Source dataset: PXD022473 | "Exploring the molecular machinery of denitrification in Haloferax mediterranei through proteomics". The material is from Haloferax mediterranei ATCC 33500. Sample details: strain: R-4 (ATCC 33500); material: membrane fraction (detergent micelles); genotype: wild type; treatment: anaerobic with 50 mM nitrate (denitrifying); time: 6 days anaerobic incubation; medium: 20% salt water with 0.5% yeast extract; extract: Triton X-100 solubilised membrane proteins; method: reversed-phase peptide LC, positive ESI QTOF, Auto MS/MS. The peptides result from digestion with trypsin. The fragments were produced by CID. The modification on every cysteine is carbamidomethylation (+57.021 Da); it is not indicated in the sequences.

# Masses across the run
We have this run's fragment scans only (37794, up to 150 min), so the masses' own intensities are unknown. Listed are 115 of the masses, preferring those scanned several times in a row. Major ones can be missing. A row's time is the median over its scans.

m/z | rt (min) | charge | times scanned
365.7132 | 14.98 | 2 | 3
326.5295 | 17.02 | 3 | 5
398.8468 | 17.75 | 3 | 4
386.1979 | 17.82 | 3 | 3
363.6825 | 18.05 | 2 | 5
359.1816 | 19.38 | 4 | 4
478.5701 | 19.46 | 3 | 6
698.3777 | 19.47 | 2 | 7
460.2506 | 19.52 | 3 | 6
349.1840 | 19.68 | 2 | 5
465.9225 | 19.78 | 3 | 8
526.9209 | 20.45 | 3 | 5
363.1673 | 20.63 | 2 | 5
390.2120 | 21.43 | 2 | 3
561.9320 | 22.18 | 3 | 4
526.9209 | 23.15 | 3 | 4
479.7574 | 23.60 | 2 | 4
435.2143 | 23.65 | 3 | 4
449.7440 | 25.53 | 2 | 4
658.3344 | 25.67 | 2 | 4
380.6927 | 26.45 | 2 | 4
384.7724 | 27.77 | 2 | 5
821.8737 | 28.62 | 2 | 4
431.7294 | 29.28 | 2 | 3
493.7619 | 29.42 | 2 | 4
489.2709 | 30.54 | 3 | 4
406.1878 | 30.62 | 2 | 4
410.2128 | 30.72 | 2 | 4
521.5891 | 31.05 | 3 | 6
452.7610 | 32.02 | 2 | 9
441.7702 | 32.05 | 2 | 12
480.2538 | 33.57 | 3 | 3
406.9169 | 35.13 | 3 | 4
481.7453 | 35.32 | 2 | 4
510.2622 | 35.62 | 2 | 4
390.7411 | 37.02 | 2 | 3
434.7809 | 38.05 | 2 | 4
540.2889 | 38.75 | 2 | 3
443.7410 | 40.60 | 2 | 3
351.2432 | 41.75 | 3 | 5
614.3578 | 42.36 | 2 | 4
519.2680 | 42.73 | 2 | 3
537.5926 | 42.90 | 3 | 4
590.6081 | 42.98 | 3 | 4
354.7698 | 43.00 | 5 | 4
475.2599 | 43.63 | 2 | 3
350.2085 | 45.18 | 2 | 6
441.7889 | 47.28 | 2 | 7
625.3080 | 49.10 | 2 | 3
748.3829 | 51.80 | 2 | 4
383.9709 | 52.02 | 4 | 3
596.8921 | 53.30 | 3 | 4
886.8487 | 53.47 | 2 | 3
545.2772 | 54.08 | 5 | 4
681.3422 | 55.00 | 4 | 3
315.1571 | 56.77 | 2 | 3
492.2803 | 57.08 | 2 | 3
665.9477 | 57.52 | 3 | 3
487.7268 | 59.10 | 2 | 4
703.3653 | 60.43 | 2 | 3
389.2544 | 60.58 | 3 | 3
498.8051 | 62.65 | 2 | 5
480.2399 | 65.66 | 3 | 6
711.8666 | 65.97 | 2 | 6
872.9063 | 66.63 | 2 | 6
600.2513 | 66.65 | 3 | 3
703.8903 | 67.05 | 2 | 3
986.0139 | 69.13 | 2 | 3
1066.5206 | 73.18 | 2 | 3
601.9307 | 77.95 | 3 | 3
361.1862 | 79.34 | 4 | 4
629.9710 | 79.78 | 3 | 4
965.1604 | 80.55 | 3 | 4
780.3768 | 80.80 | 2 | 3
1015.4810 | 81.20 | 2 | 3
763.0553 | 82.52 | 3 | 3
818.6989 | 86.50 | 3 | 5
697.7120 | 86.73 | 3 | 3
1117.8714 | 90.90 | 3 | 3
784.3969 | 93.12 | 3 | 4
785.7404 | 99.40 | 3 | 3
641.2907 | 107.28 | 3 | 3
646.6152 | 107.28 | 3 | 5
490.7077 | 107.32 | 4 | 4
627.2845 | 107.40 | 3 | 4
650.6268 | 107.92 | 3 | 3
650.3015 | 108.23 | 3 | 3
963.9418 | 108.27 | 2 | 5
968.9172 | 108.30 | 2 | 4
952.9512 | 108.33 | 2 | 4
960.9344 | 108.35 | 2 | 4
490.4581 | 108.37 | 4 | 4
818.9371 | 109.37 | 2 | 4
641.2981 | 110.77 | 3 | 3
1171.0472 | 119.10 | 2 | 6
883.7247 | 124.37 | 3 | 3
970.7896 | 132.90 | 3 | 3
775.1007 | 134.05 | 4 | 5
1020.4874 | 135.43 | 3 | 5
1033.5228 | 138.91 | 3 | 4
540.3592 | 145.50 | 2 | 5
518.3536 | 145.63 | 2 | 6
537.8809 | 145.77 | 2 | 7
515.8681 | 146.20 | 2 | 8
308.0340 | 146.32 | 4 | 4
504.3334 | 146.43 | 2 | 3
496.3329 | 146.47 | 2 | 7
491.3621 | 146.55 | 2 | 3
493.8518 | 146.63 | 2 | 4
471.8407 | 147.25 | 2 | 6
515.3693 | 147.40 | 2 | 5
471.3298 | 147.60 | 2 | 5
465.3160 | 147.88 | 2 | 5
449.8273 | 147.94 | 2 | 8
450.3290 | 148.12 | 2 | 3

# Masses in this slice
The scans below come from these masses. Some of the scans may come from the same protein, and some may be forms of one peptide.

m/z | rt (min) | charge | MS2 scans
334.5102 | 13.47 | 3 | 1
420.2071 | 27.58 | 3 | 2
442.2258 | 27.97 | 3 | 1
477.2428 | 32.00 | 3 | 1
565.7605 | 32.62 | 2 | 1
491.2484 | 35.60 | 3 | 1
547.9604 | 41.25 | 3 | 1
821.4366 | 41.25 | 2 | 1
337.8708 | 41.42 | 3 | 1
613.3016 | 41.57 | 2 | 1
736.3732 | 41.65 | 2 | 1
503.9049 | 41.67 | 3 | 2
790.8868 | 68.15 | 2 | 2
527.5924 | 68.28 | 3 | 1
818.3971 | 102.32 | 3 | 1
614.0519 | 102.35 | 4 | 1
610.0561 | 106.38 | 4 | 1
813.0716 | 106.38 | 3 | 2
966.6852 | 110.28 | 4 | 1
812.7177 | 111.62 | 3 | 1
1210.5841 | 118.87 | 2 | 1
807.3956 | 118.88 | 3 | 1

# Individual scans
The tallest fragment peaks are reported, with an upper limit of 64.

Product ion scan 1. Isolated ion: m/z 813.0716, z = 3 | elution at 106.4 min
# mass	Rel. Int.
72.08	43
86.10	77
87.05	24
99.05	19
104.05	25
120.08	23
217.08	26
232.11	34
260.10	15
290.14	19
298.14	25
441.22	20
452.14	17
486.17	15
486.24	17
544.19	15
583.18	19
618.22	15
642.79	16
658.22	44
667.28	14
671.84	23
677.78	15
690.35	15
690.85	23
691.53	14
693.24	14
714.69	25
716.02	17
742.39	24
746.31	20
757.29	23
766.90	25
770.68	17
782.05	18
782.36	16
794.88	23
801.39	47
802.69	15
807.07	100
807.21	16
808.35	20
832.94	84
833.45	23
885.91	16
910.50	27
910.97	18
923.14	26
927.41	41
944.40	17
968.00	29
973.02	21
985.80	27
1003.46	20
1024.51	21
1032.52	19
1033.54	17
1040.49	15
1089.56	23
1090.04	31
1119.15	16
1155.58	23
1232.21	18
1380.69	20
Interpretation: QMNEDGVAVILNLLGEHYHER
Confidence: fairly confident
Other candidates: none close
Fragment matches: 72.08 = imm(V), 86.10 = imm(L/I), 87.05 = imm(N), 104.05 = imm(M), 232.11 = a2, 260.10 = b2, 441.22 = y3, 486.17 = b4-NH3, 618.22 = b5, 658.22 = b6-NH3, 690.85 = y11++, 757.29 = b7-NH3, 807.07 = prec-H2O+++, 910.50 = y16++, 927.41 = y7, 944.40 = b9, 968.00 = y17++, 1032.52 = y18++, 1040.49 = y8, 1089.56 = y19++, 1380.69 = y11

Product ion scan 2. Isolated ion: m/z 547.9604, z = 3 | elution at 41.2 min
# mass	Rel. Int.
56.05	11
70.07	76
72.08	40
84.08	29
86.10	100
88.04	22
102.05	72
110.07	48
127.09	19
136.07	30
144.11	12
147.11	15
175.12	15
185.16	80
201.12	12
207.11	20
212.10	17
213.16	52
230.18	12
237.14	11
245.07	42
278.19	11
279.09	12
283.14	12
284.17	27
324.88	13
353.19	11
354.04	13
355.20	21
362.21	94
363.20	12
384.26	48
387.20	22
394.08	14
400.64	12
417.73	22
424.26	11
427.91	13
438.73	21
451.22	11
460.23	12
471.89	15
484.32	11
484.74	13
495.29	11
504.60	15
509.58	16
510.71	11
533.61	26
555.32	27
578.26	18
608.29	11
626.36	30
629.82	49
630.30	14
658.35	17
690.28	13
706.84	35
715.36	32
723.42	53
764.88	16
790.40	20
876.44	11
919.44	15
Interpretation: LVK[Carbamyl]GAYDEPASIAHK
Confidence: tentative
Other candidates: none close
Fragment matches: 70.07 = imm(P), 72.08 = imm(V), 84.08 = imm(K-NH3), 86.10 = imm(L/I), 88.04 = imm(D), 102.05 = imm(E), 110.07 = imm(H), 136.07 = imm(Y), 147.11 = y1, 185.16 = a2, 201.12 = int. SI, 213.16 = b2, 245.07 = int. DE, 284.17 = y2, 355.20 = y3, 362.21 = y7++, 384.26 = b3, 387.20 = b7-NH3++, 417.73 = y8-H2O++, 424.26 = b4-NH3, 451.22 = b8-H2O++, 460.23 = b8++, 495.29 = b5-NH3, 555.32 = y5, 626.36 = y6, 629.82 = y12++, 658.35 = b6-NH3, 706.84 = y13-NH3++, 715.36 = y13++, 723.42 = y7, 764.88 = y14++, 790.40 = b7, 919.44 = b8

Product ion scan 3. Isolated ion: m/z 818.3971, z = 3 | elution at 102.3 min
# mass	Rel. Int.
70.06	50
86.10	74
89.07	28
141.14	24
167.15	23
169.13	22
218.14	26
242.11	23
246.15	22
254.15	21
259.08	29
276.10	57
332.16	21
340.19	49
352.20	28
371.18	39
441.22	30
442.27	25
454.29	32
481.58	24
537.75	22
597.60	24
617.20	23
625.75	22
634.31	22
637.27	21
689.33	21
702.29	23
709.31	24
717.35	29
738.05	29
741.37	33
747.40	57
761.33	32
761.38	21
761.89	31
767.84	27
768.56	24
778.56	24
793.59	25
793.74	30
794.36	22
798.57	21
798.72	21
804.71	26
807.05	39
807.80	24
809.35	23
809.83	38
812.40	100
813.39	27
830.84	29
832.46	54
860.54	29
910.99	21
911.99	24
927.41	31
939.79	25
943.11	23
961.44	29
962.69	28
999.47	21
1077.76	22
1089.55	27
Against scan 1, this peptide measures about 15.98 Da heavier. Shared peaks include that scan's y3, y7 and y19++.
Interpretation: QM[Oxidation]NEDGVAVILNLLGEHYHER
Confidence: fairly confident
Other candidates: none close
Fragment matches: 86.10 = imm(L/I), 276.10 = b2, 371.18 = y5++, 441.22 = y3, 617.20 = b5-NH3, 634.31 = y10++, 747.40 = y12++, 812.40 = prec-H2O+++, 832.46 = y14++, 927.41 = y7, 1089.55 = y19++

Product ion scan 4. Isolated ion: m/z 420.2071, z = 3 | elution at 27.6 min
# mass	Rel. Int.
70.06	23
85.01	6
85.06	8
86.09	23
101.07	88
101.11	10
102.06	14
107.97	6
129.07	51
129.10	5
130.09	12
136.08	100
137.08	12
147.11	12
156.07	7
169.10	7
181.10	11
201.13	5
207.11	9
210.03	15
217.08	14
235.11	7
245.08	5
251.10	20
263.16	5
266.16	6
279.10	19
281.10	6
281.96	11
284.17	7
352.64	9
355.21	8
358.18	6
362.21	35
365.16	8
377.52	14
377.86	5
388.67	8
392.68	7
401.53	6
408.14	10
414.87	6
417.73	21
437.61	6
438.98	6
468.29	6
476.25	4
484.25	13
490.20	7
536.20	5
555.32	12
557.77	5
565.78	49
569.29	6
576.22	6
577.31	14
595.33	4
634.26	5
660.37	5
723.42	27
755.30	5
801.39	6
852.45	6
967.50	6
Interpretation: GAYDEPASIAHK
Confidence: confident
Other candidates: none close
Fragment matches: 70.06 = imm(P), 86.09 = imm(L/I), 101.07 = a2, 101.11 = imm(K), 102.06 = imm(E), 129.07 = b2, 130.09 = y1-NH3, 136.08 = imm(Y), 137.08 = imm(Y) M+1, 147.11 = y1, 169.10 = int. PA, 201.13 = int. SI, 235.11 = int. AY, 251.10 = int. YD-CO, 279.10 = int. YD, 284.17 = y2, 355.21 = y3, 362.21 = y7++, 377.52 = y10+++, 408.14 = int. YDE, 417.73 = y8-H2O++, 468.29 = y4, 484.25 = y9++, 536.20 = b5, 555.32 = y5, 565.78 = y10++, 577.31 = int. PASIAH, 723.42 = y7, 852.45 = y8, 967.50 = y9

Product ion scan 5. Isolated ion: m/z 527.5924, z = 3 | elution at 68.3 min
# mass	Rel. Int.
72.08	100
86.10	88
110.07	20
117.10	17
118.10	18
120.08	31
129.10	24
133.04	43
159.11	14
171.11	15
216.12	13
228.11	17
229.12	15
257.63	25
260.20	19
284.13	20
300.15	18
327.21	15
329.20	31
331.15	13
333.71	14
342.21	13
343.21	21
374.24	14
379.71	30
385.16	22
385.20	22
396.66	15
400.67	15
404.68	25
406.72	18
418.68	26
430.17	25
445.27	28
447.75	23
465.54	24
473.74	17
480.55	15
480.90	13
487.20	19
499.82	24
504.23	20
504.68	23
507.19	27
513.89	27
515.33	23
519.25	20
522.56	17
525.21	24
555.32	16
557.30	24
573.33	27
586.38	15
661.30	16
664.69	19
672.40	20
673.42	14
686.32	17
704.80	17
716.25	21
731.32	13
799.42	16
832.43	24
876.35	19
Interpretation: EFGGGMGLCVQANLK
Confidence: fairly confident
Other candidates: none close
Fragment matches: 72.08 = imm(V), 86.10 = imm(L/I), 120.08 = imm(F), 129.10 = y1-H2O, 260.20 = y2, 374.24 = y3, 430.17 = b5-H2O, 445.27 = y4, 573.33 = y5, 672.40 = y6, 731.32 = b8-H2O, 832.43 = y7

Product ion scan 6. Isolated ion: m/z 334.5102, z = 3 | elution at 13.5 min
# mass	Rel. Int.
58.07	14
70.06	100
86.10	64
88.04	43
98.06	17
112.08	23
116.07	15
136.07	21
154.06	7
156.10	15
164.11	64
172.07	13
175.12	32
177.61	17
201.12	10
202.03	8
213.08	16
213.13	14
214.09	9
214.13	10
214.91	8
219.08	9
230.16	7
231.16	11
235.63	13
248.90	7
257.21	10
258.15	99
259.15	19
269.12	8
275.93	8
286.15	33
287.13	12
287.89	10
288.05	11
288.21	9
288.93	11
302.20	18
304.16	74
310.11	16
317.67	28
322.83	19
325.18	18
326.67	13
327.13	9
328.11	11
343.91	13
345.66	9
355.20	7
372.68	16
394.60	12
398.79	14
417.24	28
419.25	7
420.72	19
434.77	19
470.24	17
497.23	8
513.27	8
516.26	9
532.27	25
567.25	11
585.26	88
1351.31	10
Interpretation: RTPDDLER
Confidence: fairly confident
Other candidates: none close
Fragment matches: 70.06 = imm(P), 86.10 = imm(L/I), 88.04 = imm(D), 175.12 = y1, 213.08 = int. PD, 230.16 = a2, 258.15 = b2, 286.15 = y2-H2O, 287.13 = y2-NH3, 304.16 = y2, 328.11 = int. PDD, 355.20 = b3, 372.68 = y6++, 417.24 = y3, 532.27 = y4, 567.25 = b5-H2O, 585.26 = b5

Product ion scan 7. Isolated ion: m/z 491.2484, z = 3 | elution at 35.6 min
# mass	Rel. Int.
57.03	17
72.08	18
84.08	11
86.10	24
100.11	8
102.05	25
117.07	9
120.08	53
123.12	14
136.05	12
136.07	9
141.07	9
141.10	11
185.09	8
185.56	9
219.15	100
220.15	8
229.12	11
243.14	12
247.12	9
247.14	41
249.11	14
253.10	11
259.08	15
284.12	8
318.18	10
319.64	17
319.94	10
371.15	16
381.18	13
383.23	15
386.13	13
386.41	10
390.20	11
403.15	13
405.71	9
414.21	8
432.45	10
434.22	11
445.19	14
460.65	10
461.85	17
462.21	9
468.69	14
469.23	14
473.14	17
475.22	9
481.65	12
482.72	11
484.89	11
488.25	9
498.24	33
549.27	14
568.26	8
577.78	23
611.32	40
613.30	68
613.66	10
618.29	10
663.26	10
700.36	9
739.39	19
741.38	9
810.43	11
Interpretation: FVAGESAAGALDHAR
Confidence: confident
Other candidates: none close
Fragment matches: 72.08 = imm(V), 86.10 = imm(L/I), 102.05 = imm(E), 120.08 = imm(F), 219.15 = a2, 229.12 = int. LD, 247.14 = b2, 318.18 = b3, 405.71 = y8++, 498.24 = y4, 549.27 = y11++, 577.78 = y12++, 611.32 = y5, 613.30 = y13++, 739.39 = y7, 810.43 = y8

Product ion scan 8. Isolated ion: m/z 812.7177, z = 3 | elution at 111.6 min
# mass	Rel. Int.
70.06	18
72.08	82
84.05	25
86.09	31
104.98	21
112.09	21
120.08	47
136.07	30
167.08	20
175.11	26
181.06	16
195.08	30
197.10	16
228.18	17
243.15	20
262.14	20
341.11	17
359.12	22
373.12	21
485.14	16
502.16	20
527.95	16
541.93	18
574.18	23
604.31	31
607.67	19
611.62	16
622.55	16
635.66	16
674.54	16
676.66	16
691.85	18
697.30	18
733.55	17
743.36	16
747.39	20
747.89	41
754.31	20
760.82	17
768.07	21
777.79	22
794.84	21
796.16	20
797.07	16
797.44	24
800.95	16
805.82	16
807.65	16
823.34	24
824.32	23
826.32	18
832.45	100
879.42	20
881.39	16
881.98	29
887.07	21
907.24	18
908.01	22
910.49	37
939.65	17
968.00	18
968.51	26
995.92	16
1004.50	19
Interpretation: [Gln->pyro-Glu]-QM[Oxidation]NEDGVAVILNLLGEHYHER
Confidence: fairly confident
Other candidates: none close
Fragment matches: 72.08 = imm(V), 84.05 = a1, 86.09 = imm(L/I), 136.07 = imm(Y), 195.08 = b2-CH4SO, 341.11 = int. NED-H2O, 359.12 = int. NED, 373.12 = b3, 485.14 = b4-NH3, 502.16 = b4, 747.39 = y12++, 832.45 = y14++, 881.98 = y15++, 910.49 = y16++, 968.00 = y17++, 968.51 = y17++ M+1

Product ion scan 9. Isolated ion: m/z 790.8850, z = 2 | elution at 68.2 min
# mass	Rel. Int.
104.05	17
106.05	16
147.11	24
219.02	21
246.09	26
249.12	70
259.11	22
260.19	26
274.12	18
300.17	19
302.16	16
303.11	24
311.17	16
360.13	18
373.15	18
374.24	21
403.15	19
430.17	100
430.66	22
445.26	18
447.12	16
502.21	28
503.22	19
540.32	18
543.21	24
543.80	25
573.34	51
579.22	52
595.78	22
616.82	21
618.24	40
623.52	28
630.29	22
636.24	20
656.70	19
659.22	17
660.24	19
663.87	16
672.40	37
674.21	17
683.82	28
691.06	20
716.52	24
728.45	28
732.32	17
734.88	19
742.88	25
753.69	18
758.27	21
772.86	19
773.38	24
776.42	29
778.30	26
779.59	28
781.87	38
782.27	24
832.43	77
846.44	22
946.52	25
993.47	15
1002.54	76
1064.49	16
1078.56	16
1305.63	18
Same neutral mass as scan 5, at another charge and at about the same time. The peaks in common include scan 5's y3, y5, y6 and y7.
Interpretation: EFGGGMGLCVQANLK
Confidence: confident
Other candidates: none close
Fragment matches: 104.05 = imm(M), 147.11 = y1, 246.09 = int. GGM, 259.11 = b2-H2O, 274.12 = int. LC, 373.15 = b4-H2O, 374.24 = y3, 430.17 = b5-H2O, 573.34 = y5, 579.22 = b6, 618.24 = b7-H2O, 636.24 = b7, 672.40 = y6, 781.87 = prec-H2O++, 832.43 = y7, 1002.54 = y9

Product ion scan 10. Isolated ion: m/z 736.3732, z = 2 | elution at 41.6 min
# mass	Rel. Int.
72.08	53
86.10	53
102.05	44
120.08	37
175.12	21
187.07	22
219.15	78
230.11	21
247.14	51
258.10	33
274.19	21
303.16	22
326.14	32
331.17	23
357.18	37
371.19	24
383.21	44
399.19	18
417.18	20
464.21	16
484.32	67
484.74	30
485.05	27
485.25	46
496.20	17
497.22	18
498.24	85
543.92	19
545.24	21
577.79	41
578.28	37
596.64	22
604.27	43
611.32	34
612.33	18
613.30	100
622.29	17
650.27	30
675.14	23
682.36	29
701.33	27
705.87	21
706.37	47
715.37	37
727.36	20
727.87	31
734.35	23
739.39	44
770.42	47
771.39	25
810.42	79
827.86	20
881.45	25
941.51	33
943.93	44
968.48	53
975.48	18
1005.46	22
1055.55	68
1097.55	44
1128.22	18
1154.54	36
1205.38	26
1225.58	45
Same neutral mass as scan 7, in a different charge state, but 6 min later. The peaks in common include that scan's b2, y4, y5, y7, y8, y12++ and y13++.
Interpretation: FVAGESAAGALDHAR
Confidence: confident
Other candidates: none close
Fragment matches: 72.08 = imm(V), 86.10 = imm(L/I), 102.05 = imm(E), 120.08 = imm(F), 175.12 = y1, 219.15 = a2, 230.11 = int. SAA, 247.14 = b2, 357.18 = int. VAGE, 383.21 = y3, 484.74 = y10++, 498.24 = y4, 577.79 = y12++, 611.32 = y5, 613.30 = y13++, 682.36 = y6, 727.36 = prec-H2O++, 727.87 = prec-NH3++, 739.39 = y7, 810.42 = y8, 881.45 = y9, 968.48 = y10, 1097.55 = y11, 1154.54 = y12, 1225.58 = y13

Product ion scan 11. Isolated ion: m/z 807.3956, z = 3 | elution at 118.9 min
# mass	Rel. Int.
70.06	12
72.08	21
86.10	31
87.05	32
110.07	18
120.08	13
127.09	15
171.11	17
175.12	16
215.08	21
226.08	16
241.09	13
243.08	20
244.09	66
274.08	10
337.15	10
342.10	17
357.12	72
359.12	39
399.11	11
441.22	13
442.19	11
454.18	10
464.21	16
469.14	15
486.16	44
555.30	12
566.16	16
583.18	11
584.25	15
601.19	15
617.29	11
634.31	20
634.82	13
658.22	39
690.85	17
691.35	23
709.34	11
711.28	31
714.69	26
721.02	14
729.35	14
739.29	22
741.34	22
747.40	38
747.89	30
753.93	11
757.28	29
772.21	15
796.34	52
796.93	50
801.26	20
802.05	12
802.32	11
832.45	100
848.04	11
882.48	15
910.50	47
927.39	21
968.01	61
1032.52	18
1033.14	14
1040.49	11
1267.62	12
Relative to scan 8, the neutral mass is about 15.97 Da lighter. The peaks in common include that scan's y12++, y14++, y16++ and y17++.
Interpretation: [Gln->pyro-Glu]-QMNEDGVAVILNLLGEHYHER
Confidence: confident
Other candidates: none close
Fragment matches: 72.08 = imm(V), 86.10 = imm(L/I), 87.05 = imm(N), 110.07 = imm(H), 175.12 = y1, 215.08 = a2, 243.08 = b2, 244.09 = int. NE, 357.12 = b3, 359.12 = int. NED, 441.22 = y3, 464.21 = y7++, 469.14 = b4-NH3, 486.16 = b4, 583.18 = b5-H2O, 601.19 = b5, 634.31 = y10++, 658.22 = b6, 690.85 = y11++, 691.35 = y11++ M+1, 739.29 = b7-H2O, 741.34 = y5, 747.40 = y12++, 757.28 = b7, 796.93 = y13++, 832.45 = y14++, 910.50 = y16++, 927.39 = b9, 968.01 = y17++, 1032.52 = y18++, 1040.49 = b10, 1267.62 = b12

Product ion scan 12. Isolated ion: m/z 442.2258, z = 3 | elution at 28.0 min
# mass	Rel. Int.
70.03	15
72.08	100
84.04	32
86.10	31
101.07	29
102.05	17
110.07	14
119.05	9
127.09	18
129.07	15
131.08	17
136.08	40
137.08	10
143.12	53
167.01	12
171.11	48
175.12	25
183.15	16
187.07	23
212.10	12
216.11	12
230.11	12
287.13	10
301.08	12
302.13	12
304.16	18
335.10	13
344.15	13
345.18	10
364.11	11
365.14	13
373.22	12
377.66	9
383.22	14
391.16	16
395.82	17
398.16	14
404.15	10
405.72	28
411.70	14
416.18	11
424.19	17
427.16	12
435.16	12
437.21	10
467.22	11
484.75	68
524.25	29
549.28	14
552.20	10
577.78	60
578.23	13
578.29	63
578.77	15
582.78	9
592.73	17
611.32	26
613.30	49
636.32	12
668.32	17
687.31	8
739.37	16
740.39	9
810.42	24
Against scan 7, the neutral mass is about 147.07 Da lighter. The peaks in common include scan 7's y5, y8, y8++, y11++, y12++ and y13++. Moved by the same mass: scan 7's b3 to 171.11 (b2 here).
Interpretation: VAGESAAGALDHAR
Confidence: confident
Other candidates: none close
Fragment matches: 72.08 = imm(V), 84.04 = imm(E-H2O), 86.10 = imm(L/I), 101.07 = int. AG-CO, 102.05 = imm(E), 110.07 = imm(H), 129.07 = int. AG, 143.12 = a2, 171.11 = b2, 175.12 = y1, 230.11 = int. SAA, 287.13 = int. SAAG, 383.22 = y3, 405.72 = y8++, 437.21 = int. ALDH, 484.75 = y10++, 549.28 = y11++, 577.78 = y12++, 611.32 = y5, 613.30 = y13++, 739.37 = y7, 810.42 = y8

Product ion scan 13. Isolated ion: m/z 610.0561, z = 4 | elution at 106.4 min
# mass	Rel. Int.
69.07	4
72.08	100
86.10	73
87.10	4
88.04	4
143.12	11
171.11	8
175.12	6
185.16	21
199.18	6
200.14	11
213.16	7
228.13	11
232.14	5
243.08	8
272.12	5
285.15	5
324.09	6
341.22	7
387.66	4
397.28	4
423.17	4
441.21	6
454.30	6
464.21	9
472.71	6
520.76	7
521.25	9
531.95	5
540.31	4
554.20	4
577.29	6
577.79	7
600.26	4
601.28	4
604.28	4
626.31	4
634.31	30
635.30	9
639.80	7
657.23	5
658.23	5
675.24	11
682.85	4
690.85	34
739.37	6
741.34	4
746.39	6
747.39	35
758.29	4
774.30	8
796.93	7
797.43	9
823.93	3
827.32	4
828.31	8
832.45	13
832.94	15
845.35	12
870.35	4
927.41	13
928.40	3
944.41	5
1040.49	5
Same neutral mass as scan 1, at another charge and at about the same time. The peaks in common include scan 1's b9, y3, y7, y8 and y11++.
Interpretation: QMNEDGVAVILNLLGEHYHER
Confidence: confident
Other candidates: none close
Fragment matches: 72.08 = imm(V), 86.10 = imm(L/I), 88.04 = imm(D), 143.12 = int. VA-CO, 171.11 = int. VA, 175.12 = y1, 185.16 = int. VI-CO, 200.14 = int. LN-CO, 213.16 = int. VI, 228.13 = int. LN, 243.08 = b2-NH3, 341.22 = int. ILN, 441.21 = y3, 454.30 = int. ILNL, 464.21 = y7++, 577.29 = y9++, 577.79 = y9++ M+1, 604.28 = y4, 634.31 = y10++, 657.23 = b6-H2O, 675.24 = b6, 690.85 = y11++, 741.34 = y5, 747.39 = y12++, 774.30 = b7, 796.93 = y13++, 797.43 = y13++ M+1, 823.93 = y14-NH3++, 827.32 = b8-H2O, 828.31 = b8-NH3, 832.45 = y14++, 832.94 = y14++ M+1, 845.35 = b8, 927.41 = y7, 944.41 = b9, 1040.49 = y8

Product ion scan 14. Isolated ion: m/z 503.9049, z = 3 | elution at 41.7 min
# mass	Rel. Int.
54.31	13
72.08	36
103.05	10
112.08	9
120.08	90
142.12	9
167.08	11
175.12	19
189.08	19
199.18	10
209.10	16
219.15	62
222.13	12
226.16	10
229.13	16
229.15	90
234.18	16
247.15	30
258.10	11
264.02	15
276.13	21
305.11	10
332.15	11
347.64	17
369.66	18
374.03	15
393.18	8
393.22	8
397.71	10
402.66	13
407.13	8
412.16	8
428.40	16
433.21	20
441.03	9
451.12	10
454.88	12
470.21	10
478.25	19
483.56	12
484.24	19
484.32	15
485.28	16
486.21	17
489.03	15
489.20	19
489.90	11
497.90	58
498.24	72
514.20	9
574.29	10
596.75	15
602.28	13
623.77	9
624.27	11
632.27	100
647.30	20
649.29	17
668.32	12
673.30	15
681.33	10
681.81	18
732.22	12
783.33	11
Interpretation: no reliable match

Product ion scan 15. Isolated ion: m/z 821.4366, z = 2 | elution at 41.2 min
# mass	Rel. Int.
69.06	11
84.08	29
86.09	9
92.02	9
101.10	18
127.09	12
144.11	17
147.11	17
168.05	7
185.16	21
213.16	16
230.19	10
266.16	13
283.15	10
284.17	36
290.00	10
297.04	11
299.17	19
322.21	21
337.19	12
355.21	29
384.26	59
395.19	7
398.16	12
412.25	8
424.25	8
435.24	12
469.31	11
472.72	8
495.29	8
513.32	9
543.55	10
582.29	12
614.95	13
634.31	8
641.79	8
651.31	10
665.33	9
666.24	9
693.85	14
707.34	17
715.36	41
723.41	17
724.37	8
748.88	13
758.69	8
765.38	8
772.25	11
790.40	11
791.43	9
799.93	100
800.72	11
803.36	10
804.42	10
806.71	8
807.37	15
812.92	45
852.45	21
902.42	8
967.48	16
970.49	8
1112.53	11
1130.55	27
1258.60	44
Relative to scan 4, the neutral mass is about 383.26 Da heavier. The peaks in common include that scan's y1, y2, y3, y7, y8 and y9.
Interpretation: LVK[Carbamyl]GAYDEPASIAHK
Confidence: fairly confident
Other candidates: none close
Fragment matches: 84.08 = imm(K-NH3), 86.09 = imm(L/I), 147.11 = y1, 185.16 = a2, 213.16 = b2, 284.17 = y2, 355.21 = y3, 384.26 = b3, 424.25 = b4-NH3, 495.29 = b5-NH3, 715.36 = y13++, 723.41 = y7, 790.40 = b7, 812.92 = prec-NH3++, 852.45 = y8, 902.42 = b8-NH3, 967.48 = y9, 1112.53 = y10-H2O, 1130.55 = y10, 1258.60 = y12

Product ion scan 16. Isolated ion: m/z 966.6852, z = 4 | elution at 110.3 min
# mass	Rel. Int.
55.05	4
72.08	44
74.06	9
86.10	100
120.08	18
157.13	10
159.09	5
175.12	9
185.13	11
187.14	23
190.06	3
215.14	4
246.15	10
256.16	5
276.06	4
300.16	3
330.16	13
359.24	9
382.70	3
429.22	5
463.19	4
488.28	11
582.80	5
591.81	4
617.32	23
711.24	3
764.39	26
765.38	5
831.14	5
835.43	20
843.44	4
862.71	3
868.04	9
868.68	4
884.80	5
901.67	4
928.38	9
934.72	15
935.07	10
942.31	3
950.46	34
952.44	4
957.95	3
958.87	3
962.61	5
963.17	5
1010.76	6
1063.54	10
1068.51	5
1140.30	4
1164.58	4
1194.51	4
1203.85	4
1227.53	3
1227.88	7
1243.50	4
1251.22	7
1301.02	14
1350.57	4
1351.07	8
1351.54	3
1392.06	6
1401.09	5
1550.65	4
Interpretation: IAAAADDHGVFLWCDMEDHETTDVTLDAFEELAR
Confidence: fairly confident
Other candidates: none close
Fragment matches: 72.08 = imm(V), 74.06 = imm(T), 86.10 = imm(L/I), 120.08 = imm(F), 157.13 = a2, 159.09 = imm(W), 175.12 = y1, 185.13 = b2, 246.15 = y2, 256.16 = b3, 276.06 = int. CD, 300.16 = y5-H2O++, 330.16 = int. TLD, 359.24 = y3, 382.70 = y6++, 488.28 = y4, 582.80 = y10++, 617.32 = y5, 764.39 = y6, 835.43 = y7, 950.46 = y8, 1063.54 = y9, 1068.51 = b11, 1164.58 = y10, 1243.50 = b22++, 1301.02 = b23++, 1350.57 = b24++, 1351.07 = b24++ M+1, 1392.06 = b25-H2O++, 1401.09 = b25++, 1550.65 = b28++

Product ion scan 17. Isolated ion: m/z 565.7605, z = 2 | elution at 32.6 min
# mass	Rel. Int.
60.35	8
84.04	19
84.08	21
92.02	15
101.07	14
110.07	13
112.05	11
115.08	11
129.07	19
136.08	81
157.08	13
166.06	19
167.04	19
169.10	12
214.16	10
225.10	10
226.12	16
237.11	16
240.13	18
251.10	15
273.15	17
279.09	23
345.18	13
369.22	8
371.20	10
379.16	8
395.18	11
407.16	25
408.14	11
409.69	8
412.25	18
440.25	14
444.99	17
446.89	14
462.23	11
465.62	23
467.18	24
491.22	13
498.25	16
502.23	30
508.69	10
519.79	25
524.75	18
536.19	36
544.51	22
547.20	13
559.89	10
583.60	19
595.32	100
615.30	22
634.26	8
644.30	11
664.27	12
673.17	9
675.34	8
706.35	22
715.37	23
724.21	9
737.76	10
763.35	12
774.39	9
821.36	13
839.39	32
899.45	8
Interpretation: GAYDEPASIAH
Confidence: doubtful
Other candidates: none close
Fragment matches: 84.04 = imm(E-H2O), 101.07 = a2, 110.07 = imm(H), 129.07 = b2, 136.08 = imm(Y), 407.16 = b4, 408.14 = int. YDE, 440.25 = int. PASIA, 536.19 = b5, 595.32 = y6, 706.35 = y7-H2O, 821.36 = y8-H2O, 839.39 = y8

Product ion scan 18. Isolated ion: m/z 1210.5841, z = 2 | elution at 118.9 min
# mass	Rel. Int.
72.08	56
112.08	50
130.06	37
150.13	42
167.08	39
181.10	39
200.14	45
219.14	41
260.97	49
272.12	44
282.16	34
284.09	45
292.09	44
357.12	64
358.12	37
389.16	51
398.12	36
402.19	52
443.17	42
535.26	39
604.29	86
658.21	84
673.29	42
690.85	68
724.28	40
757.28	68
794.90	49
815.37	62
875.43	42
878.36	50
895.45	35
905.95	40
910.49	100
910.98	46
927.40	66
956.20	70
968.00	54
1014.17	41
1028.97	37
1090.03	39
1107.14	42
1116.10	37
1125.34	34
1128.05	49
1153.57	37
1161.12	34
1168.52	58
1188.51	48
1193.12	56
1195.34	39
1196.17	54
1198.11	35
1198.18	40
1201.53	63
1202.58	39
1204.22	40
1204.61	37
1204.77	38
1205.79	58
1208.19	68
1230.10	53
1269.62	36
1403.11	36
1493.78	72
Same neutral mass as scan 11, in a different charge state and at about the same time. The peaks in common include that scan's b3, b6, b7, b9, y11++, y16++ and y17++.
Interpretation: [Gln->pyro-Glu]-QMNEDGVAVILNLLGEHYHER
Confidence: confident
Other candidates: none close
Fragment matches: 72.08 = imm(V), 357.12 = b3, 604.29 = y4, 658.21 = b6, 690.85 = y11++, 757.28 = b7, 910.49 = y16++, 927.40 = b9, 968.00 = y17++, 1153.57 = b11, 1493.78 = b14

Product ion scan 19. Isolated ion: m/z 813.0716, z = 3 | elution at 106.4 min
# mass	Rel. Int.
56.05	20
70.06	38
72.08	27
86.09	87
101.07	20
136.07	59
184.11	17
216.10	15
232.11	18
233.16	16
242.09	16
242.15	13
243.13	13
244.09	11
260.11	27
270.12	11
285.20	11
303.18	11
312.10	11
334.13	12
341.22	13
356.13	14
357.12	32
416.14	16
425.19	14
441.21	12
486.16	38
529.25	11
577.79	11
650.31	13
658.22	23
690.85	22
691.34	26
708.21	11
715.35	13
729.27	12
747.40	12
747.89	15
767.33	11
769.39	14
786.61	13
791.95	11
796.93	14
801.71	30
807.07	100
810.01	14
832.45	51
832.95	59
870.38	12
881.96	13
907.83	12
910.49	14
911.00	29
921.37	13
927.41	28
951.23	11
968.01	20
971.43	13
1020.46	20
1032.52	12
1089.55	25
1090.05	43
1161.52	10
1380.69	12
The same precursor as scan 1 and at about the same time. Recurring here: that scan's b2, y7, y11, y11++, y16++, y17++, y18++ and y19++.
Interpretation: QMNEDGVAVILNLLGEHYHER
Confidence: confident
Other candidates: none close
Fragment matches: 72.08 = imm(V), 86.09 = imm(L/I), 101.07 = a1, 136.07 = imm(Y), 232.11 = a2, 242.09 = b2-H2O, 244.09 = int. NE, 260.11 = b2, 341.22 = int. ILN, 357.12 = b3-NH3, 416.14 = int. NEDG, 486.16 = b4-NH3, 658.22 = b6-NH3, 690.85 = y11++, 747.40 = y12++, 796.93 = y13++, 807.07 = prec-H2O+++, 832.45 = y14++, 832.95 = y14++ M+1, 870.38 = y6, 910.49 = y16++, 911.00 = y16++ M+1, 927.41 = y7, 968.01 = y17++, 1032.52 = y18++, 1089.55 = y19++, 1090.05 = y19++ M+1, 1380.69 = y11

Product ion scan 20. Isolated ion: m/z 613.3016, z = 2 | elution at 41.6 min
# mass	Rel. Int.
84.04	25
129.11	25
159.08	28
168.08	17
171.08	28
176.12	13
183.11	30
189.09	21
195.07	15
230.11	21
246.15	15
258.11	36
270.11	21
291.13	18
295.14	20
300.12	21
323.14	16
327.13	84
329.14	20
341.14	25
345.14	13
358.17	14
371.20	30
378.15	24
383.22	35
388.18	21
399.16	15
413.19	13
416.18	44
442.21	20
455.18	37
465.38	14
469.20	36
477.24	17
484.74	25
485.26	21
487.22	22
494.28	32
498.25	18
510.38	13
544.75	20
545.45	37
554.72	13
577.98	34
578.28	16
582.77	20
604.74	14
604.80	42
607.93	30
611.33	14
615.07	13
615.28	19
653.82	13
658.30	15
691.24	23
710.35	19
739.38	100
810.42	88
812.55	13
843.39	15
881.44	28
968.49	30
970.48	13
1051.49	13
Against scan 12, the neutral mass is about 99.07 Da lighter. Recurring here: that scan's y3, y5, y7, y8 and y10++.
Interpretation: AGESAAGALDHAR
Confidence: confident
Other candidates: none close
Fragment matches: 129.11 = imm(R), 159.08 = int. SA, 230.11 = a3, 246.15 = y2, 258.11 = b3, 327.13 = b4-H2O, 345.14 = b4, 383.22 = y3, 388.18 = a5, 416.18 = b5, 469.20 = b6-H2O, 484.74 = y10++, 487.22 = b6, 498.25 = y4, 611.33 = y5, 615.28 = b8, 710.35 = b9-H2O, 739.38 = y7, 810.42 = y8, 843.39 = b10, 881.44 = y9, 968.49 = y10, 1051.49 = b12

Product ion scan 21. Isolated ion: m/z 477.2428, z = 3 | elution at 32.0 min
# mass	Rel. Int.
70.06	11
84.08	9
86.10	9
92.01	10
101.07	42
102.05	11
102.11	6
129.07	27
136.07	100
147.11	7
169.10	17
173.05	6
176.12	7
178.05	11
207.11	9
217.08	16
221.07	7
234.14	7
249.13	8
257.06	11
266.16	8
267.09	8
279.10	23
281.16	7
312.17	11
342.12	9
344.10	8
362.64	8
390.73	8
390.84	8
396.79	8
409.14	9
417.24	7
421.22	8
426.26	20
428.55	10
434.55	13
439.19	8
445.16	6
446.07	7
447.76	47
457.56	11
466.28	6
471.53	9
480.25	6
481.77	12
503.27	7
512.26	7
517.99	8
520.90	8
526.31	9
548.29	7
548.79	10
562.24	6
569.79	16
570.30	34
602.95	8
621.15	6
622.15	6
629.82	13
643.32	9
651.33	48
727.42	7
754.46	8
Interpretation: GAYDEPASIAHKK[Carbamyl]
Confidence: doubtful
Other candidates: none close
Fragment matches: 70.06 = imm(P), 86.10 = imm(L/I), 101.07 = a2, 102.05 = imm(E), 129.07 = b2, 136.07 = imm(Y), 447.76 = y8++, 503.27 = y9-H2O++, 526.31 = y4, 569.79 = y10++, 651.33 = y11++

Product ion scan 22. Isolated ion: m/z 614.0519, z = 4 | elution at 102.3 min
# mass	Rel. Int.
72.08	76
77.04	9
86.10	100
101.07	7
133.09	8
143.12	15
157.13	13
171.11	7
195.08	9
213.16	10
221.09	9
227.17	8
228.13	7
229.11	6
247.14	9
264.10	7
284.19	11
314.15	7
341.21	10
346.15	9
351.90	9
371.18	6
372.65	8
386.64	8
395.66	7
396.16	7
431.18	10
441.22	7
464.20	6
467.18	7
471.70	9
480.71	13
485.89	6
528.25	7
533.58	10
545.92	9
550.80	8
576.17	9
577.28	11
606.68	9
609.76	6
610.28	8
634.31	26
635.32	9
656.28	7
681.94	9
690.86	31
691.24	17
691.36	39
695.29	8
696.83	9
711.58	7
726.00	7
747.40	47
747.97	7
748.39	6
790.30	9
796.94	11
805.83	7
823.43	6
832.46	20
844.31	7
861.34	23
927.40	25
Same neutral mass as scan 3, at another charge and at about the same time. The peaks in common include that scan's y3, y5++, y7, y10++, y12++ and y14++.
Interpretation: QM[Oxidation]NEDGVAVILNLLGEHYHER
Confidence: confident
Other candidates: none close
Fragment matches: 72.08 = imm(V), 86.10 = imm(L/I), 101.07 = a1, 143.12 = int. VA-CO, 171.11 = int. VA, 227.17 = int. IL, 371.18 = y5++, 441.22 = y3, 464.20 = y7++, 577.28 = y9++, 634.31 = y10++, 690.86 = y11++, 691.24 = b6, 691.36 = y11++ M+1, 747.40 = y12++, 790.30 = b7, 796.94 = y13++, 832.46 = y14++, 844.31 = b8-NH3, 861.34 = b8, 927.40 = y7

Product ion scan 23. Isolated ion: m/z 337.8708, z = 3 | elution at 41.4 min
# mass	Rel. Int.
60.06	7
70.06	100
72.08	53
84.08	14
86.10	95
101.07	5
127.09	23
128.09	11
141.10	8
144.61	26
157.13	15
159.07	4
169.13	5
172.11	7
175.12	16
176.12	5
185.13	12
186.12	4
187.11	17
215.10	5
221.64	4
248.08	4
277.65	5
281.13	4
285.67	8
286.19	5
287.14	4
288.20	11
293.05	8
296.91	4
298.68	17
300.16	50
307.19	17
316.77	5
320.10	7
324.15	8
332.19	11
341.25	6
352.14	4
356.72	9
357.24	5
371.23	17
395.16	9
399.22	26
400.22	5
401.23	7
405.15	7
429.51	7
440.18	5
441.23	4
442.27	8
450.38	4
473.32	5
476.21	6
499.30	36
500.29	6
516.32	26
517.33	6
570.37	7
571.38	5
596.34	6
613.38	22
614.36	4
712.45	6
Interpretation: LADVPGK[Carbamyl]IR
Confidence: fairly confident
Other candidates: none close
Fragment matches: 70.06 = imm(P), 72.08 = imm(V), 86.10 = imm(L/I), 144.61 = y2++, 157.13 = a2, 175.12 = y1, 185.13 = b2, 221.64 = y3-NH3++, 288.20 = y2, 298.68 = y5-NH3++, 300.16 = b3, 307.19 = y5++, 332.19 = prec-NH3+++, 356.72 = y6++, 371.23 = a4, 399.22 = b4, 442.27 = y3-NH3, 499.30 = y4-NH3, 516.32 = y4, 596.34 = y5-NH3, 613.38 = y5, 712.45 = y6

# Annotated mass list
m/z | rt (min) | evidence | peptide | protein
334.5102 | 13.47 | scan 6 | RTPDDLER | yusM
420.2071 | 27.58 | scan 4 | GAYDEPASIAHK | yusM
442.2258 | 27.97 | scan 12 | VAGESAAGALDHAR | yusM
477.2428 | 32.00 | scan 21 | GAYDEPASIAHKK[Carbamyl] (only a guess) | yusM, if the peptide is right
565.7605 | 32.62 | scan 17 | GAYDEPASIAH (only a guess) | yusM, if the peptide is right
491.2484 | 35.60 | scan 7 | FVAGESAAGALDHAR | yusM
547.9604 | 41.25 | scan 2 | LVK[Carbamyl]GAYDEPASIAHK (uncertain) | yusM, if the peptide is right
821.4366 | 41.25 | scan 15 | LVK[Carbamyl]GAYDEPASIAHK | yusM
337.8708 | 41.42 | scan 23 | LADVPGK[Carbamyl]IR | yusM
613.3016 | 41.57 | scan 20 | AGESAAGALDHAR | yusM
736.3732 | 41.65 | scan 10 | FVAGESAAGALDHAR | yusM
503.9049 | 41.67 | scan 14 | unlabelled | -
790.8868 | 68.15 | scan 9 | EFGGGMGLCVQANLK | yusM
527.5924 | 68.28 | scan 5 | EFGGGMGLCVQANLK | yusM
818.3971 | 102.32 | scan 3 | QM[Oxidation]NEDGVAVILNLLGEHYHER | yusM
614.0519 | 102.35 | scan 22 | QM[Oxidation]NEDGVAVILNLLGEHYHER | yusM
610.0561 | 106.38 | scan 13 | QMNEDGVAVILNLLGEHYHER | yusM
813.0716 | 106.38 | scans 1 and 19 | QMNEDGVAVILNLLGEHYHER | yusM
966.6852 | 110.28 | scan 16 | IAAAADDHGVFLWCDMEDHETTDVTLDAFEELAR | yusM
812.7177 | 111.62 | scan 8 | [Gln->pyro-Glu]-QM[Oxidation]NEDGVAVILNLLGEHYHER | yusM
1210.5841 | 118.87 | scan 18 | [Gln->pyro-Glu]-QMNEDGVAVILNLLGEHYHER | yusM
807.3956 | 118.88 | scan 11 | [Gln->pyro-Glu]-QMNEDGVAVILNLLGEHYHER | yusM

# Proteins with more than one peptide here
- Scans 1, 3, 4, 5, 6, 7, 8, 9, 10, 11, 12, 13, 15, 16, 18, 19, 20, 22 and 23: 10 peptides of proline dehydrogenase (yusM, I3R1E5). These scans cover residues 9-44 and 93-173 of its 279 residues. Scans 2, 17 and 21 may belong here too.